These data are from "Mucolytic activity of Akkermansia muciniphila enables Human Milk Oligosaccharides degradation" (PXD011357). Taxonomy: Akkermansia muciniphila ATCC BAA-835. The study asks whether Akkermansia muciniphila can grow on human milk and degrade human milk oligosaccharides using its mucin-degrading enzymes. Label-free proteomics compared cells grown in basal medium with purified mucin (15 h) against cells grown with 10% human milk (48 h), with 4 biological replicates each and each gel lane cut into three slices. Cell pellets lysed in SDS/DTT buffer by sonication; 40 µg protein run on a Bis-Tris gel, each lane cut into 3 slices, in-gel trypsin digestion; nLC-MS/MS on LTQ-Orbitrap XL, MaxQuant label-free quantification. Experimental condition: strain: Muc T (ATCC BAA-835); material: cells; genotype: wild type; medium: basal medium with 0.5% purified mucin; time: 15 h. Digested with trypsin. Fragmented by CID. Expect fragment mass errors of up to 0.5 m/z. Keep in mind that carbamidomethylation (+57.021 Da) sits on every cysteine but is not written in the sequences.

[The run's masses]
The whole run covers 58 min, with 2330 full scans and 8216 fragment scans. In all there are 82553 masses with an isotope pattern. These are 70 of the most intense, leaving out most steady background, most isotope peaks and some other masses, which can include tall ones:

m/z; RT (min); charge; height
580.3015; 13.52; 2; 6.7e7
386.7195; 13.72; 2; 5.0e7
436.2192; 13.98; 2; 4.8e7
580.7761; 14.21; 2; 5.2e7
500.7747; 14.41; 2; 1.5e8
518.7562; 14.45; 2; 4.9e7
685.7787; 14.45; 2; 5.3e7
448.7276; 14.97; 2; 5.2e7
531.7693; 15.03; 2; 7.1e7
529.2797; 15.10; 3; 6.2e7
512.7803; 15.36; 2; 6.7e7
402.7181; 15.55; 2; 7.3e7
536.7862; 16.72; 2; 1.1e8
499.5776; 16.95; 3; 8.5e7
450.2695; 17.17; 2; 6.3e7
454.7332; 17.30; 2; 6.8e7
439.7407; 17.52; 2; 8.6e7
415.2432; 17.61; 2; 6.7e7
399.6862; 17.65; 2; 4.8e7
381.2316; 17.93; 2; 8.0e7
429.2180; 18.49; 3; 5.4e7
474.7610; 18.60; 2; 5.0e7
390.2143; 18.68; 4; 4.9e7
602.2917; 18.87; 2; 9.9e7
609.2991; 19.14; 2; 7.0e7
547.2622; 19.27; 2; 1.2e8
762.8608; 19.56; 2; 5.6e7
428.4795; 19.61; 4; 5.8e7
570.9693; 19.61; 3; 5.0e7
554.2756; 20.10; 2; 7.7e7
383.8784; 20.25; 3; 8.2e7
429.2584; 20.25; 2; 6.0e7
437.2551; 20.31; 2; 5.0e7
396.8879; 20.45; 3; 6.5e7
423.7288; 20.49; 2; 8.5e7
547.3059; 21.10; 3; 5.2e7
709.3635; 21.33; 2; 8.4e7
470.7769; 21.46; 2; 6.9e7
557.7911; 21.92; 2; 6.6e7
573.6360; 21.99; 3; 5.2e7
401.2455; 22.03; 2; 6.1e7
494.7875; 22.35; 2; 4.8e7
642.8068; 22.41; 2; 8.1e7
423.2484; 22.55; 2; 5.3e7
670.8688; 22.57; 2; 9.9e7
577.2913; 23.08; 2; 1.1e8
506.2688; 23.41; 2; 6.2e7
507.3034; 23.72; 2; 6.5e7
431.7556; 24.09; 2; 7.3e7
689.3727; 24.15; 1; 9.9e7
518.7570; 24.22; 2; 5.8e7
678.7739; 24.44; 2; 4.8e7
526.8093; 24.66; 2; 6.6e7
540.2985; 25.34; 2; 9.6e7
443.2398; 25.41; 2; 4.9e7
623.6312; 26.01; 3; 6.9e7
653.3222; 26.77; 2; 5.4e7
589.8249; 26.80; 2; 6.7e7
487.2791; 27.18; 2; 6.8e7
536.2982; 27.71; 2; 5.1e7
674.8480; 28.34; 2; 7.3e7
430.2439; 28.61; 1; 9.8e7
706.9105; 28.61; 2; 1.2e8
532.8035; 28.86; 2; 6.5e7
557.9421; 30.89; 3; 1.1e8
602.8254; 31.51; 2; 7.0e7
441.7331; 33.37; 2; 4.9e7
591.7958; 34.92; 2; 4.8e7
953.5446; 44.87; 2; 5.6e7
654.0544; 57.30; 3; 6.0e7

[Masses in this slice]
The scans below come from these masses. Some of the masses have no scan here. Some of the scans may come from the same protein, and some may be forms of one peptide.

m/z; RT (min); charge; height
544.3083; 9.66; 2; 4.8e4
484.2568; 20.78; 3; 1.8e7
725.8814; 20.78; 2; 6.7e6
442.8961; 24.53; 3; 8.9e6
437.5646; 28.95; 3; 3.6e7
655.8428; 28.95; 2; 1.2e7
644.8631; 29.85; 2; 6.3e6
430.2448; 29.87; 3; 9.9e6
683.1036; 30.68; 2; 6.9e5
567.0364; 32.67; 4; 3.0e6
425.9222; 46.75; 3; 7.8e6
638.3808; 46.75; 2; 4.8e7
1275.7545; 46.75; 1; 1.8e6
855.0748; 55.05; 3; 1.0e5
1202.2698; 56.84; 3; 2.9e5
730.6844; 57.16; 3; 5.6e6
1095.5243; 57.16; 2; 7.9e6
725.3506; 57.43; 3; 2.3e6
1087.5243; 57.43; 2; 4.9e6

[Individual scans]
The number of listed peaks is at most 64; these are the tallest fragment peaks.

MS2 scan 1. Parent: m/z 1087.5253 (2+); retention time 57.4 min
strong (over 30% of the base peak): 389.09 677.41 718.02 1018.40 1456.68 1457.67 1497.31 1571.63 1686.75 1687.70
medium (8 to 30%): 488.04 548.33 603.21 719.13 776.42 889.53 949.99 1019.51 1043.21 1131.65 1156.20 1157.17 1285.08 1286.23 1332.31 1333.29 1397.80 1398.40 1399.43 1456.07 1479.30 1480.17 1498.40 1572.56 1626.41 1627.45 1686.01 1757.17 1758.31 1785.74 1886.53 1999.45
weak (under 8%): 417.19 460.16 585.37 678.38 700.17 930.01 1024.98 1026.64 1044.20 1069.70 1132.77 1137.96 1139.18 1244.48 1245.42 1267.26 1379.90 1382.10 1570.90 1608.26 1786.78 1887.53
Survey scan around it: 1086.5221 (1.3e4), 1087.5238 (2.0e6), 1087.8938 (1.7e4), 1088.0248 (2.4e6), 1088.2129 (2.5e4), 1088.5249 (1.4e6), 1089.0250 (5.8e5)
Identified fragments: 417.19 = y3 +EIR, 548.33 = y4 +M, 677.41 = y5 +E, 776.42 = y6 +V, 889.53 = y7 +L, 1018.40 = y8 +E, 1131.65 = y9 +L, 1244.48 = y10 +L, 1456.68 = y12 +PD, 1571.63 = y13 +D, 1686.75 = y14 +D, 1785.74 = y15 +V, 949.99 = y16^2 +L, 389.09 = b3 +CDL, 488.04 = b4 +V, 603.21 = b5 +D, 718.02 = b6 +D, 930.01 = b8 +PD, 1043.21 = b9 +L, 1156.20 = b10 +L, 1398.40 = b12 +EL, 1497.31 = b13 +V, 1626.41 = b14 +E, 1886.53 = b16 +ME, 700.17 = b6-18, 1267.26 = b11-18, 460.16 = a4, 678.38 = y5+i, 719.13 = b6+i, 1019.51 = y8+i, 1044.20 = b9+i, 1132.77 = y9+i, 1157.17 = b10+i, 1245.42 = y10+i, 1399.43 = b12+i, 1457.67 = y12+i, 1498.40 = b13+i, 1572.56 = y13+i, 1627.45 = b14+i, 1687.70 = y14+i, 1786.78 = y15+i, 1887.53 = b16+i
Interpretation: CDLVDDPDLLELVEMEIR
Posterior probability: 0.50
Other possibilities: CDLVDDPDLIELVEMEIR, probability 0.50
The I/L forms fit the peaks equally well.
Protein: Elongation factor Tu (tuf, B2UQY9)

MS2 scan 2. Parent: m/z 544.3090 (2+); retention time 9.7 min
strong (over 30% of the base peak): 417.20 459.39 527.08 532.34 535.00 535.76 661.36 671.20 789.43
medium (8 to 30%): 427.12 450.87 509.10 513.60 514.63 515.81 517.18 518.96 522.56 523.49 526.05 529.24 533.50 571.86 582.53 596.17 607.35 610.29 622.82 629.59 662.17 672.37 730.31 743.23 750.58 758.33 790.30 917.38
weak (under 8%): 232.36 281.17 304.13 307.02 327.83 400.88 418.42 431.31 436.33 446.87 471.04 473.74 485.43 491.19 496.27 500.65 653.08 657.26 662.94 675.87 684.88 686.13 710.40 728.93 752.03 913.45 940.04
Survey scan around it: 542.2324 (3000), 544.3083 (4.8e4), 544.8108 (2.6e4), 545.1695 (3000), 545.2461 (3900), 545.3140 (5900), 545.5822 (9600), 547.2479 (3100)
Identified fragments: 304.13 = y2 +ER, 417.20 = y3 +I, 532.34 = y4 +D, 661.36 = y5 +E, 789.43 = y6 +K, 917.38 = y7 +K, 459.39 = y7^2, 427.12 = b4, 671.20 = b6 +ED, 913.45 = b8 +IE, 281.17 = b3-18, 535.00 = precursor-18^2, 533.50 = y4+i, 662.17 = y5+i, 790.30 = y6+i
Interpretation: GLKKEDIER
Posterior probability: 0.99
Protein: Elongation factor Tu (tuf, B2UQY9)

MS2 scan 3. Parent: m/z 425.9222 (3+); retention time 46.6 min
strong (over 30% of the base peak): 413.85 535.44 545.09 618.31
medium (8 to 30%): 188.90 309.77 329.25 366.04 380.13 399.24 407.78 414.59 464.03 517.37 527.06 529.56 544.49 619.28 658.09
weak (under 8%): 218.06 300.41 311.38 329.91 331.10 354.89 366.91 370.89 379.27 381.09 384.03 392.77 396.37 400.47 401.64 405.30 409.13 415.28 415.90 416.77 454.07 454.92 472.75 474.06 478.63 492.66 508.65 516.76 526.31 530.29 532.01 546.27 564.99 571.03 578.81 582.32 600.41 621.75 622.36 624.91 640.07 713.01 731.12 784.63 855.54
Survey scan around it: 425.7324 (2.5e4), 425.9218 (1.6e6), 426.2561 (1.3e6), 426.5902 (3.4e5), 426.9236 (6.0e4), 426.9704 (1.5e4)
Identified fragments: 218.06 = y2 +AK, 331.10 = y3 +L, 517.37 = y5 +SV, 618.31 = y6 +T, 309.77 = y6^2, 366.04 = y7^2 +I, 401.64 = y8^2 +A, 544.49 = y11^2 +LTA, 188.90 = b2 +TS, 474.06 = b5 +LTA, 545.09 = b6 +A, 658.09 = b7 +I, 380.13 = b8^2 +T, 529.56 = b11^2 +SVL, 535.44 = y11-18^2, 527.06 = b6-18, 414.59 = b9-18^2, 464.03 = b10-18^2, 546.27 = b6+i, 619.28 = y6+i
Interpretation: TSLTAAITSVLAK
Posterior probability: 0.99
Protein: Elongation factor Tu (tuf, B2UQY9)

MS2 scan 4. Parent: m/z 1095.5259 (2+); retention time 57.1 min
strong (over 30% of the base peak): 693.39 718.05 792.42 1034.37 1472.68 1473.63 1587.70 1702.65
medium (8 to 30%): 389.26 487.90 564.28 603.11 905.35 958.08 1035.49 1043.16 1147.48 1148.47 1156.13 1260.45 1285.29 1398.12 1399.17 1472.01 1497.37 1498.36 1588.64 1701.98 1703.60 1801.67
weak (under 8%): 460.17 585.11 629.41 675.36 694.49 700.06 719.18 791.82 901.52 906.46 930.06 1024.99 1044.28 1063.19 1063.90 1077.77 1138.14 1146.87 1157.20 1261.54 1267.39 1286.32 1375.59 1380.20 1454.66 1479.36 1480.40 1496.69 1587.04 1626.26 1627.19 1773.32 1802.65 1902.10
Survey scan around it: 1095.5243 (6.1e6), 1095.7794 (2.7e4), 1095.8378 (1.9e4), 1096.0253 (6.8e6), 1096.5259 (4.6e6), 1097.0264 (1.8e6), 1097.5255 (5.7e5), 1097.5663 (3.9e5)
Identified fragments: 564.28 = y4, 693.39 = y5 +E, 792.42 = y6 +V, 905.35 = y7 +L, 1034.37 = y8 +E, 1147.48 = y9 +L, 1260.45 = y10 +L, 1375.59 = y11 +D, 1472.68 = y12 +P, 1587.70 = y13 +D, 1702.65 = y14 +D, 1801.67 = y15 +V, 901.52 = y15^2, 958.08 = y16^2 +L, 389.26 = b3 +CDL, 487.90 = b4 +V, 603.11 = b5 +D, 718.05 = b6 +D, 930.06 = b8 +PD, 1043.16 = b9 +L, 1156.13 = b10 +L, 1285.29 = b11 +E, 1497.37 = b13 +LV, 675.36 = y5-18, 1454.66 = y12-18, 585.11 = b5-18, 700.06 = b6-18, 1267.39 = b11-18, 1479.36 = b13-18, 460.17 = a4, 694.49 = y5+i, 719.18 = b6+i, 906.46 = y7+i, 1035.49 = y8+i, 1044.28 = b9+i, 1148.47 = y9+i, 1157.20 = b10+i, 1261.54 = y10+i, 1286.32 = b11+i, 1473.63 = y12+i, 1480.40 = b13-18+i, 1498.36 = b13+i, 1588.64 = y13+i, 1703.60 = y14+i, 1802.65 = y15+i
Interpretation: CDLVDDPDLLELVEM[Oxidation]EIR
Posterior probability: 0.50
Other possibilities: CDLVDDPDLIELVEM[Oxidation]EIR, probability 0.50
The I/L forms fit the peaks equally well.
Protein: Elongation factor Tu (tuf, B2UQY9)

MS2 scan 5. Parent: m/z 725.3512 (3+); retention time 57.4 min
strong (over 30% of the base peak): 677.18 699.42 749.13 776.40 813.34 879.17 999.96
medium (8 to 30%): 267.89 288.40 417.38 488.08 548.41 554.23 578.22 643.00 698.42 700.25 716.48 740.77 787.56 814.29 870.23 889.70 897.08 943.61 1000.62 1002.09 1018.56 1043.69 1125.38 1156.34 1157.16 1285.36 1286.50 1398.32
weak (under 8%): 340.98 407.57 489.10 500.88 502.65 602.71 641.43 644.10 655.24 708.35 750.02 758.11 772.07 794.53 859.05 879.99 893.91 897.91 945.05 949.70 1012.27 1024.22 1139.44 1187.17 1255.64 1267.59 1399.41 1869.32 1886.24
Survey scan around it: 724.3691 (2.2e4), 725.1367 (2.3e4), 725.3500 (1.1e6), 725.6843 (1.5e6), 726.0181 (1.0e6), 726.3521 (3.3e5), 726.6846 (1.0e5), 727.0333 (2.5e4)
Identified fragments: 288.40 = y2 +IR, 417.38 = y3 +E, 548.41 = y4 +M, 677.18 = y5 +E, 776.40 = y6 +V, 889.70 = y7 +L, 1018.56 = y8 +E, 893.91 = y15^2, 488.08 = b4, 1043.69 = b9, 1156.34 = b10 +L, 1285.36 = b11 +E, 699.42 = b12^2 +L, 749.13 = b13^2 +V, 879.17 = b15^2 +EM, 1267.59 = b11-18, 740.77 = b13-18^2 or b13-17^2, 1000.62 = b17^2 or y8-18, 489.10 = b4+i, 1157.16 = b10+i, 1286.50 = b11+i
Interpretation: CDLVDDPDLLELVEMEIR
Posterior probability: 0.50
Other possibilities: CDLVDDPDLIELVEMEIR, probability 0.50
The I/L forms fit the peaks equally well.
Protein: Elongation factor Tu (tuf, B2UQY9)

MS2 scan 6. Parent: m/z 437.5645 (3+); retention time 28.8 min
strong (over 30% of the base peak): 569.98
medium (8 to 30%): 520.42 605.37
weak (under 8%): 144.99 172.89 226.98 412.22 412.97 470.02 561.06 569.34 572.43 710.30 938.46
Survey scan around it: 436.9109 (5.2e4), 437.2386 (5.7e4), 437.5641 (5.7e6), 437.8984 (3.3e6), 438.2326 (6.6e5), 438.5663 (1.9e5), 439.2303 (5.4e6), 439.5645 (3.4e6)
Identified fragments: 710.30 = y5, 412.22 = y6^2 +I, 938.46 = y7 +D, 520.42 = y8^2 +T, 569.98 = y9^2 +V, 605.37 = y10^2 +A, 172.89 = b2 +TA, 144.99 = a2
Interpretation: TAVTDIEMFRK
Posterior probability: 0.99
Protein: Elongation factor Tu (tuf, B2UQY9)

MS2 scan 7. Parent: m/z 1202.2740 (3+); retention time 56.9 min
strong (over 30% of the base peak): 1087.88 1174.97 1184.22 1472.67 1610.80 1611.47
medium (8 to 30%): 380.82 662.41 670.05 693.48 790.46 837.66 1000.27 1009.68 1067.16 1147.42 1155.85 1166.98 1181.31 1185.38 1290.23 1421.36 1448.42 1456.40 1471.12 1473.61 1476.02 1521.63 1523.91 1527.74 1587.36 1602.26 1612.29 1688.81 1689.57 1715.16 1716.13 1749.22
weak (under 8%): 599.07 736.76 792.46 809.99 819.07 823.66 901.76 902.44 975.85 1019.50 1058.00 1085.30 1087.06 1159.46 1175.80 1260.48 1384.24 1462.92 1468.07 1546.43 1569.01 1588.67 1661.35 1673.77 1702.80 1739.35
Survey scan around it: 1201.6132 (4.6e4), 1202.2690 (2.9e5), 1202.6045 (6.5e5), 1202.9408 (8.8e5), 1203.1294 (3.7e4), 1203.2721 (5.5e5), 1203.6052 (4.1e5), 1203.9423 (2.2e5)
Identified fragments: 693.48 = y5, 792.46 = y6 +V, 1147.42 = y9 +LEL, 1260.48 = y10 +L, 1472.67 = y12 +PD, 736.76 = y12^2, 1702.80 = y14 +DD, 901.76 = y15^2 +V, 1159.46 = y19^2, 1290.23 = y21^2 +M[Oxidation]N, 1421.36 = y23^2 +VY, 1471.12 = y24^2 +V, 1527.74 = y25^2 +I, 1611.47 = y27^2 +PA, 1689.57 = y29^2 +GV, 1739.35 = y30^2 +V, 902.44 = b16^2, 1009.68 = b18^2 +VD, 1067.16 = b19^2 +D, 1521.63 = b27^2, 1602.26 = y27-18^2, 1673.77 = b15-17, 1058.00 = b19-18^2, 1473.61 = y12+i
Interpretation: QVGVPAIVVYM[Oxidation]NKCDLVDDPDLLELVEM[Oxidation]EIR
Posterior probability: 0.50
Other possibilities: QVGVPAIVVYM[Oxidation]NKCDLVDDPDLIELVEM[Oxidation]EIR, probability 0.50
The I/L forms fit the peaks equally well.
Protein: Elongation factor Tu (tuf, B2UQY9)

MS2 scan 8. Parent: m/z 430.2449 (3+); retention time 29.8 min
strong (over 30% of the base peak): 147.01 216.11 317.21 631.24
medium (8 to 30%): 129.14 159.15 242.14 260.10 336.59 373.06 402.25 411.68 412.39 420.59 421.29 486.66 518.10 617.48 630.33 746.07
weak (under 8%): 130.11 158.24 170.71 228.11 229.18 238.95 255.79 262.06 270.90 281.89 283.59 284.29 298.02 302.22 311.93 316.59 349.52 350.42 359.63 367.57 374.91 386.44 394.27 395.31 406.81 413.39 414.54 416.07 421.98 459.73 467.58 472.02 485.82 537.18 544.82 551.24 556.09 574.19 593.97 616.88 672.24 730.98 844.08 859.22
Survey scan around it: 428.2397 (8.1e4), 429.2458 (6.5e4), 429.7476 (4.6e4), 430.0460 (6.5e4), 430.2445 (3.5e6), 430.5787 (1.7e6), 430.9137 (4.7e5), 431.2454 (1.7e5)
Identified fragments: 147.01 = y1 +K, 317.21 = y3 +GI, 159.15 = y3^2, 216.11 = y4^2 +I, 672.24 = y6 +EI, 336.59 = y6^2, 518.10 = b4, 746.07 = b6 +VE, 859.22 = b7 +I, 486.66 = b8^2 +I, 129.14 = y1-18, 421.29 = b7-18^2, 242.14 = y2-18 or b2-18, 260.10 = y2 or b2
Interpretation: KMEEVEIIGIK
Posterior probability: 0.99
Protein: Elongation factor Tu (tuf, B2UQY9)

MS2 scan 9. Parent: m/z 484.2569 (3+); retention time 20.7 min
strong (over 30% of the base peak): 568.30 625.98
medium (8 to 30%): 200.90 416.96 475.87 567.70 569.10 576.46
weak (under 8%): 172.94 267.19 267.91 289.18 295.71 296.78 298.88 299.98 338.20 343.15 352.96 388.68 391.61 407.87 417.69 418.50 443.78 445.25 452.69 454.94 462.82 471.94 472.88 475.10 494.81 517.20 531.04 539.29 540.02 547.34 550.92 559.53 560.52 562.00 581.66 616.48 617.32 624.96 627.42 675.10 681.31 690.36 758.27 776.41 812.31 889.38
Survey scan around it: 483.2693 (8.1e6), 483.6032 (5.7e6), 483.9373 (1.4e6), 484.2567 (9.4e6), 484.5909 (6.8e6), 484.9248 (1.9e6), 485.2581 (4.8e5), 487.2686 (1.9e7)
Identified fragments: 494.81 = y9^2, 576.46 = y10^2 +Y, 625.98 = y11^2 +V, 690.36 = y12^2 +E, 200.90 = b2 +AE, 299.98 = b3 +V, 562.00 = b5 +YV, 452.69 = b8^2 +LTK, 517.20 = b9^2 +E, 581.66 = b10^2 +E, 172.94 = a2, 567.70 = y10-17^2 or y10-18^2
Interpretation: AEVYVLTKEEGGR
Posterior probability: 0.99
Protein: Elongation factor Tu (tuf, B2UQY9)

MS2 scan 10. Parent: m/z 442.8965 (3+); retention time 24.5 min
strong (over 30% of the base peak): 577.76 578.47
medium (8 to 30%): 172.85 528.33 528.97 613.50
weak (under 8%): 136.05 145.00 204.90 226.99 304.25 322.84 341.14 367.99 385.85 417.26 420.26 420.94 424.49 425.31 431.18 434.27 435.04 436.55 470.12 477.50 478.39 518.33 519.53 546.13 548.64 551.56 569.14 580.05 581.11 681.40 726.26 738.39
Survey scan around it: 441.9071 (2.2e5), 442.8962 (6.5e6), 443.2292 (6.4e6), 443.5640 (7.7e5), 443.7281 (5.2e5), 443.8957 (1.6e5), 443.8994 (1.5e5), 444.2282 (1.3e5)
Against scan 6, the neutral mass is about 16.00 Da heavier. Shared peaks include scan 6's b2. Shifted by that mass, divided by the ion's charge: that scan's y6^2 to 420.26, y8^2 to 528.33, y9^2 to 577.76, y10^2 to 613.50.
Identified fragments: 420.26 = y6^2, 528.33 = y8^2 +TD, 577.76 = y9^2 +V, 613.50 = y10^2 +A, 172.85 = b2 +TA, 470.12 = b5-18, 145.00 = a2
Interpretation: TAVTDIEM[Oxidation]FRK
Posterior probability: 0.99
Protein: Elongation factor Tu (tuf, B2UQY9)

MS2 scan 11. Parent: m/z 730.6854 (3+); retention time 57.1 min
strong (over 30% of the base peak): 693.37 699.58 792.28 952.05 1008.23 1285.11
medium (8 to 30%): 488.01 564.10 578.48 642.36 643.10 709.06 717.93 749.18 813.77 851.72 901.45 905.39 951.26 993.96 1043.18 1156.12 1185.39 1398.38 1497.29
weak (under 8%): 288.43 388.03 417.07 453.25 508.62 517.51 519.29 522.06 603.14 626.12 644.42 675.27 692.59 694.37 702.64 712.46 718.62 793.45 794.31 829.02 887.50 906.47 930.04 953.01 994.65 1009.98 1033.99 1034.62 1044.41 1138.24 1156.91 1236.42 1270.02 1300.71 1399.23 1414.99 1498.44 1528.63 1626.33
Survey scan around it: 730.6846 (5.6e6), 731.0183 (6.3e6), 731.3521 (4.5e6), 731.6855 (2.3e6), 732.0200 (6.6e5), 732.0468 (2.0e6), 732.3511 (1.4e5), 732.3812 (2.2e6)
Identified fragments: 417.07 = y3 +EIR, 564.10 = y4 +M[Oxidation], 693.37 = y5 +E, 792.28 = y6 +V, 905.39 = y7 +L, 453.25 = y7^2, 517.51 = y8^2 +E, 851.72 = y14^2, 901.45 = y15^2 +V, 488.01 = b4, 603.14 = b5 +D, 717.93 = b6 +D, 930.04 = b8 +PD, 1043.18 = b9 +L, 522.06 = b9^2, 1156.12 = b10 +L, 578.48 = b10^2, 1285.11 = b11 +E, 643.10 = b11^2, 1398.38 = b12 +L, 699.58 = b12^2, 1497.29 = b13 +V, 749.18 = b13^2, 1626.33 = b14 +E, 813.77 = b14^2, 952.05 = b16^2 +M[Oxidation]E, 1008.23 = b17^2 +I, 1138.24 = b10-18, 694.37 = y5+i, 793.45 = y6+i, 906.47 = y7+i, 1399.23 = b12+i, 1498.44 = b13+i
Interpretation: CDLVDDPDLLELVEM[Oxidation]EIR
Posterior probability: 0.50
Other possibilities: CDLVDDPDLIELVEM[Oxidation]EIR, probability 0.50
The I/L forms fit the peaks equally well.
Protein: Elongation factor Tu (tuf, B2UQY9)

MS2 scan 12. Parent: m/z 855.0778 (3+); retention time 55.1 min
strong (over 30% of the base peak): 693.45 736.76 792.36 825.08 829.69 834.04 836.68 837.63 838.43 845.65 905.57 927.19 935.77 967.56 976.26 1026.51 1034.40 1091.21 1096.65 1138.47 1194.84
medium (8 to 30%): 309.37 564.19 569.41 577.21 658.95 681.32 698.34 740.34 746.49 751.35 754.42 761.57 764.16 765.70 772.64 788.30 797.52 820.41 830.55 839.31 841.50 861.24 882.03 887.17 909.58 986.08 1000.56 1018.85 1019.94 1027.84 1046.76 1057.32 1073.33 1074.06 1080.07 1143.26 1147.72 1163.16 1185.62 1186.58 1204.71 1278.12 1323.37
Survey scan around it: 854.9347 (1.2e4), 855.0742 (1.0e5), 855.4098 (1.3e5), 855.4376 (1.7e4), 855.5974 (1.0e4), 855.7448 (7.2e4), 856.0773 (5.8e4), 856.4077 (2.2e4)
Identified fragments: 564.19 = y4, 693.45 = y5 +E, 792.36 = y6 +V, 905.57 = y7 +L, 1034.40 = y8 +E, 1147.72 = y9 +L, 736.76 = y12^2 +PDL, 861.24 = b7, 976.26 = b8 +D, 1091.21 = b9 +D, 765.70 = b13^2, 829.69 = b14^2 +E, 935.77 = b16^2 +LV, 1000.56 = b17^2 +E, 1074.06 = b18^2 +M[Oxidation], 1138.47 = b19^2 +E, 1194.84 = b20^2 +I, 1073.33 = b9-18
Interpretation: MNKCDLVDDPDLLELVEM[Oxidation]EIR
Posterior probability: 0.50
Other possibilities: MNKCDLVDDPDLIELVEM[Oxidation]EIR, probability 0.50
The I/L forms fit the peaks equally well.
Protein: Elongation factor Tu (tuf, B2UQY9)

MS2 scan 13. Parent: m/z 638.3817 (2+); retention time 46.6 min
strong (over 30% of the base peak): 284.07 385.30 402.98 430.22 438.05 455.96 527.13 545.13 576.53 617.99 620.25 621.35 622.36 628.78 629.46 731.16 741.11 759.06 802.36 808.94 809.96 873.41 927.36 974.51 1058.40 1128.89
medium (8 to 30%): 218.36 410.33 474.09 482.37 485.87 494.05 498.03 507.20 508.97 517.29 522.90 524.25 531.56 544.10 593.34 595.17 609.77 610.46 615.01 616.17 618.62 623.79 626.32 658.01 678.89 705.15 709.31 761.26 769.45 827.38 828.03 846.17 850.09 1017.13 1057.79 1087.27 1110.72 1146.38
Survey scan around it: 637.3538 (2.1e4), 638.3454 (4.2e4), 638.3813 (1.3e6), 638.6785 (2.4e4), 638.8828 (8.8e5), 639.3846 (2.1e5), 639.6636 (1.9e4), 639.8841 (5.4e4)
The same neutral mass as scan 3, at another charge and at about the same time. Shared peaks include that scan's b5, b6, b7, y5, y6 and y11^2.
Identified fragments: 430.22 = y4, 517.29 = y5 +S, 617.99 = y6 +T, 731.16 = y7 +I, 802.36 = y8 +A, 873.41 = y9 +A, 974.51 = y10 +T, 1087.27 = y11 +L, 544.10 = y11^2, 402.98 = b4, 474.09 = b5 +A, 545.13 = b6 +A, 658.01 = b7 +I, 759.06 = b8 +T, 846.17 = b9 +S, 1058.40 = b11 +VL, 284.07 = b3-18, 527.13 = b6-18, 927.36 = b10-18, 629.46 = precursor-18^2
Interpretation: TSLTAAITSVLAK
Posterior probability: 0.99
Protein: Elongation factor Tu (tuf, B2UQY9)

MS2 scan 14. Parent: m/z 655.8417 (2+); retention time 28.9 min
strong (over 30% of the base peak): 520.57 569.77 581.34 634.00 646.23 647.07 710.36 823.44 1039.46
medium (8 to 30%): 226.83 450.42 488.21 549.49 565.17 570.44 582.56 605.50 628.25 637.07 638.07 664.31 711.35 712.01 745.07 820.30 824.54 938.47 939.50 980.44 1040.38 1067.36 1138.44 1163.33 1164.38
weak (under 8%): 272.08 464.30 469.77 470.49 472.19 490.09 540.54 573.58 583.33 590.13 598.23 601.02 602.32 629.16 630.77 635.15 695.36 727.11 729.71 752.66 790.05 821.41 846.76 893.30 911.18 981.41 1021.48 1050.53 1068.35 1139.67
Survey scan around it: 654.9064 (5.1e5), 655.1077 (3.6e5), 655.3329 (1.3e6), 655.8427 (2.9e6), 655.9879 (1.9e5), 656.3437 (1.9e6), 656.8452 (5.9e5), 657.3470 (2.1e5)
Same neutral mass as scan 6, in a different charge state and at about the same time. Recurring here: that scan's y5, y7, y8^2, y9^2 and y10^2.
Identified fragments: 450.42 = y3 +FRK, 581.34 = y4 +M, 710.36 = y5 +E, 823.44 = y6 +I, 938.47 = y7 +D, 469.77 = y7^2, 1039.46 = y8 +T, 520.57 = y8^2, 1138.44 = y9 +V, 569.77 = y9^2, 605.50 = y10^2 +A, 272.08 = b3 +TAV, 488.21 = b5 +TD, 1021.48 = y8-18, 980.44 = a9, 711.35 = y5+i, 824.54 = y6+i, 939.50 = y7+i, 1040.38 = y8+i
Interpretation: TAVTDIEMFRK
Posterior probability: 0.99
Protein: Elongation factor Tu (tuf, B2UQY9)

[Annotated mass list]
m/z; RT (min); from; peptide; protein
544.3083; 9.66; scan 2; GLKKEDIER; tuf
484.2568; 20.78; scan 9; AEVYVLTKEEGGR; tuf
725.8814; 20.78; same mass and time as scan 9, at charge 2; AEVYVLTKEEGGR; tuf
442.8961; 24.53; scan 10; TAVTDIEM[Oxidation]FRK; tuf
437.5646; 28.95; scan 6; TAVTDIEMFRK; tuf
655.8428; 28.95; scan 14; TAVTDIEMFRK; tuf
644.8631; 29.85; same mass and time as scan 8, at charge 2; KMEEVEIIGIK; tuf
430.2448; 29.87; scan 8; KMEEVEIIGIK; tuf
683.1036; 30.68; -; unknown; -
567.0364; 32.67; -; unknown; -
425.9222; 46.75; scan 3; TSLTAAITSVLAK; tuf
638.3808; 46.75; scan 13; TSLTAAITSVLAK; tuf
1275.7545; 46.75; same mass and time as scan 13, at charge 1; TSLTAAITSVLAK; tuf
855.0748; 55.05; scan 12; MNKCDLVDDPDLLELVEM[Oxidation]EIR (I or L uncertain); tuf
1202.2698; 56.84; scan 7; QVGVPAIVVYM[Oxidation]NKCDLVDDPDLLELVEM[Oxidation]EIR (I or L uncertain); tuf
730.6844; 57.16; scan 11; CDLVDDPDLLELVEM[Oxidation]EIR (I or L uncertain); tuf
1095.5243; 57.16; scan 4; CDLVDDPDLLELVEM[Oxidation]EIR (I or L uncertain); tuf
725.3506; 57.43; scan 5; CDLVDDPDLLELVEMEIR (I or L uncertain); tuf
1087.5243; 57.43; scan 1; CDLVDDPDLLELVEMEIR (I or L uncertain); tuf

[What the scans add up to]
- Scans 1, 2, 3, 4, 5, 6, 7, 8, 9, 10, 11, 12, 13 and 14: 8 peptides of Elongation factor Tu (tuf, B2UQY9). These scans cover residues 26-38, 125-155, 239-249, 254-264, 281-289 and 307-319 of its 394 residues.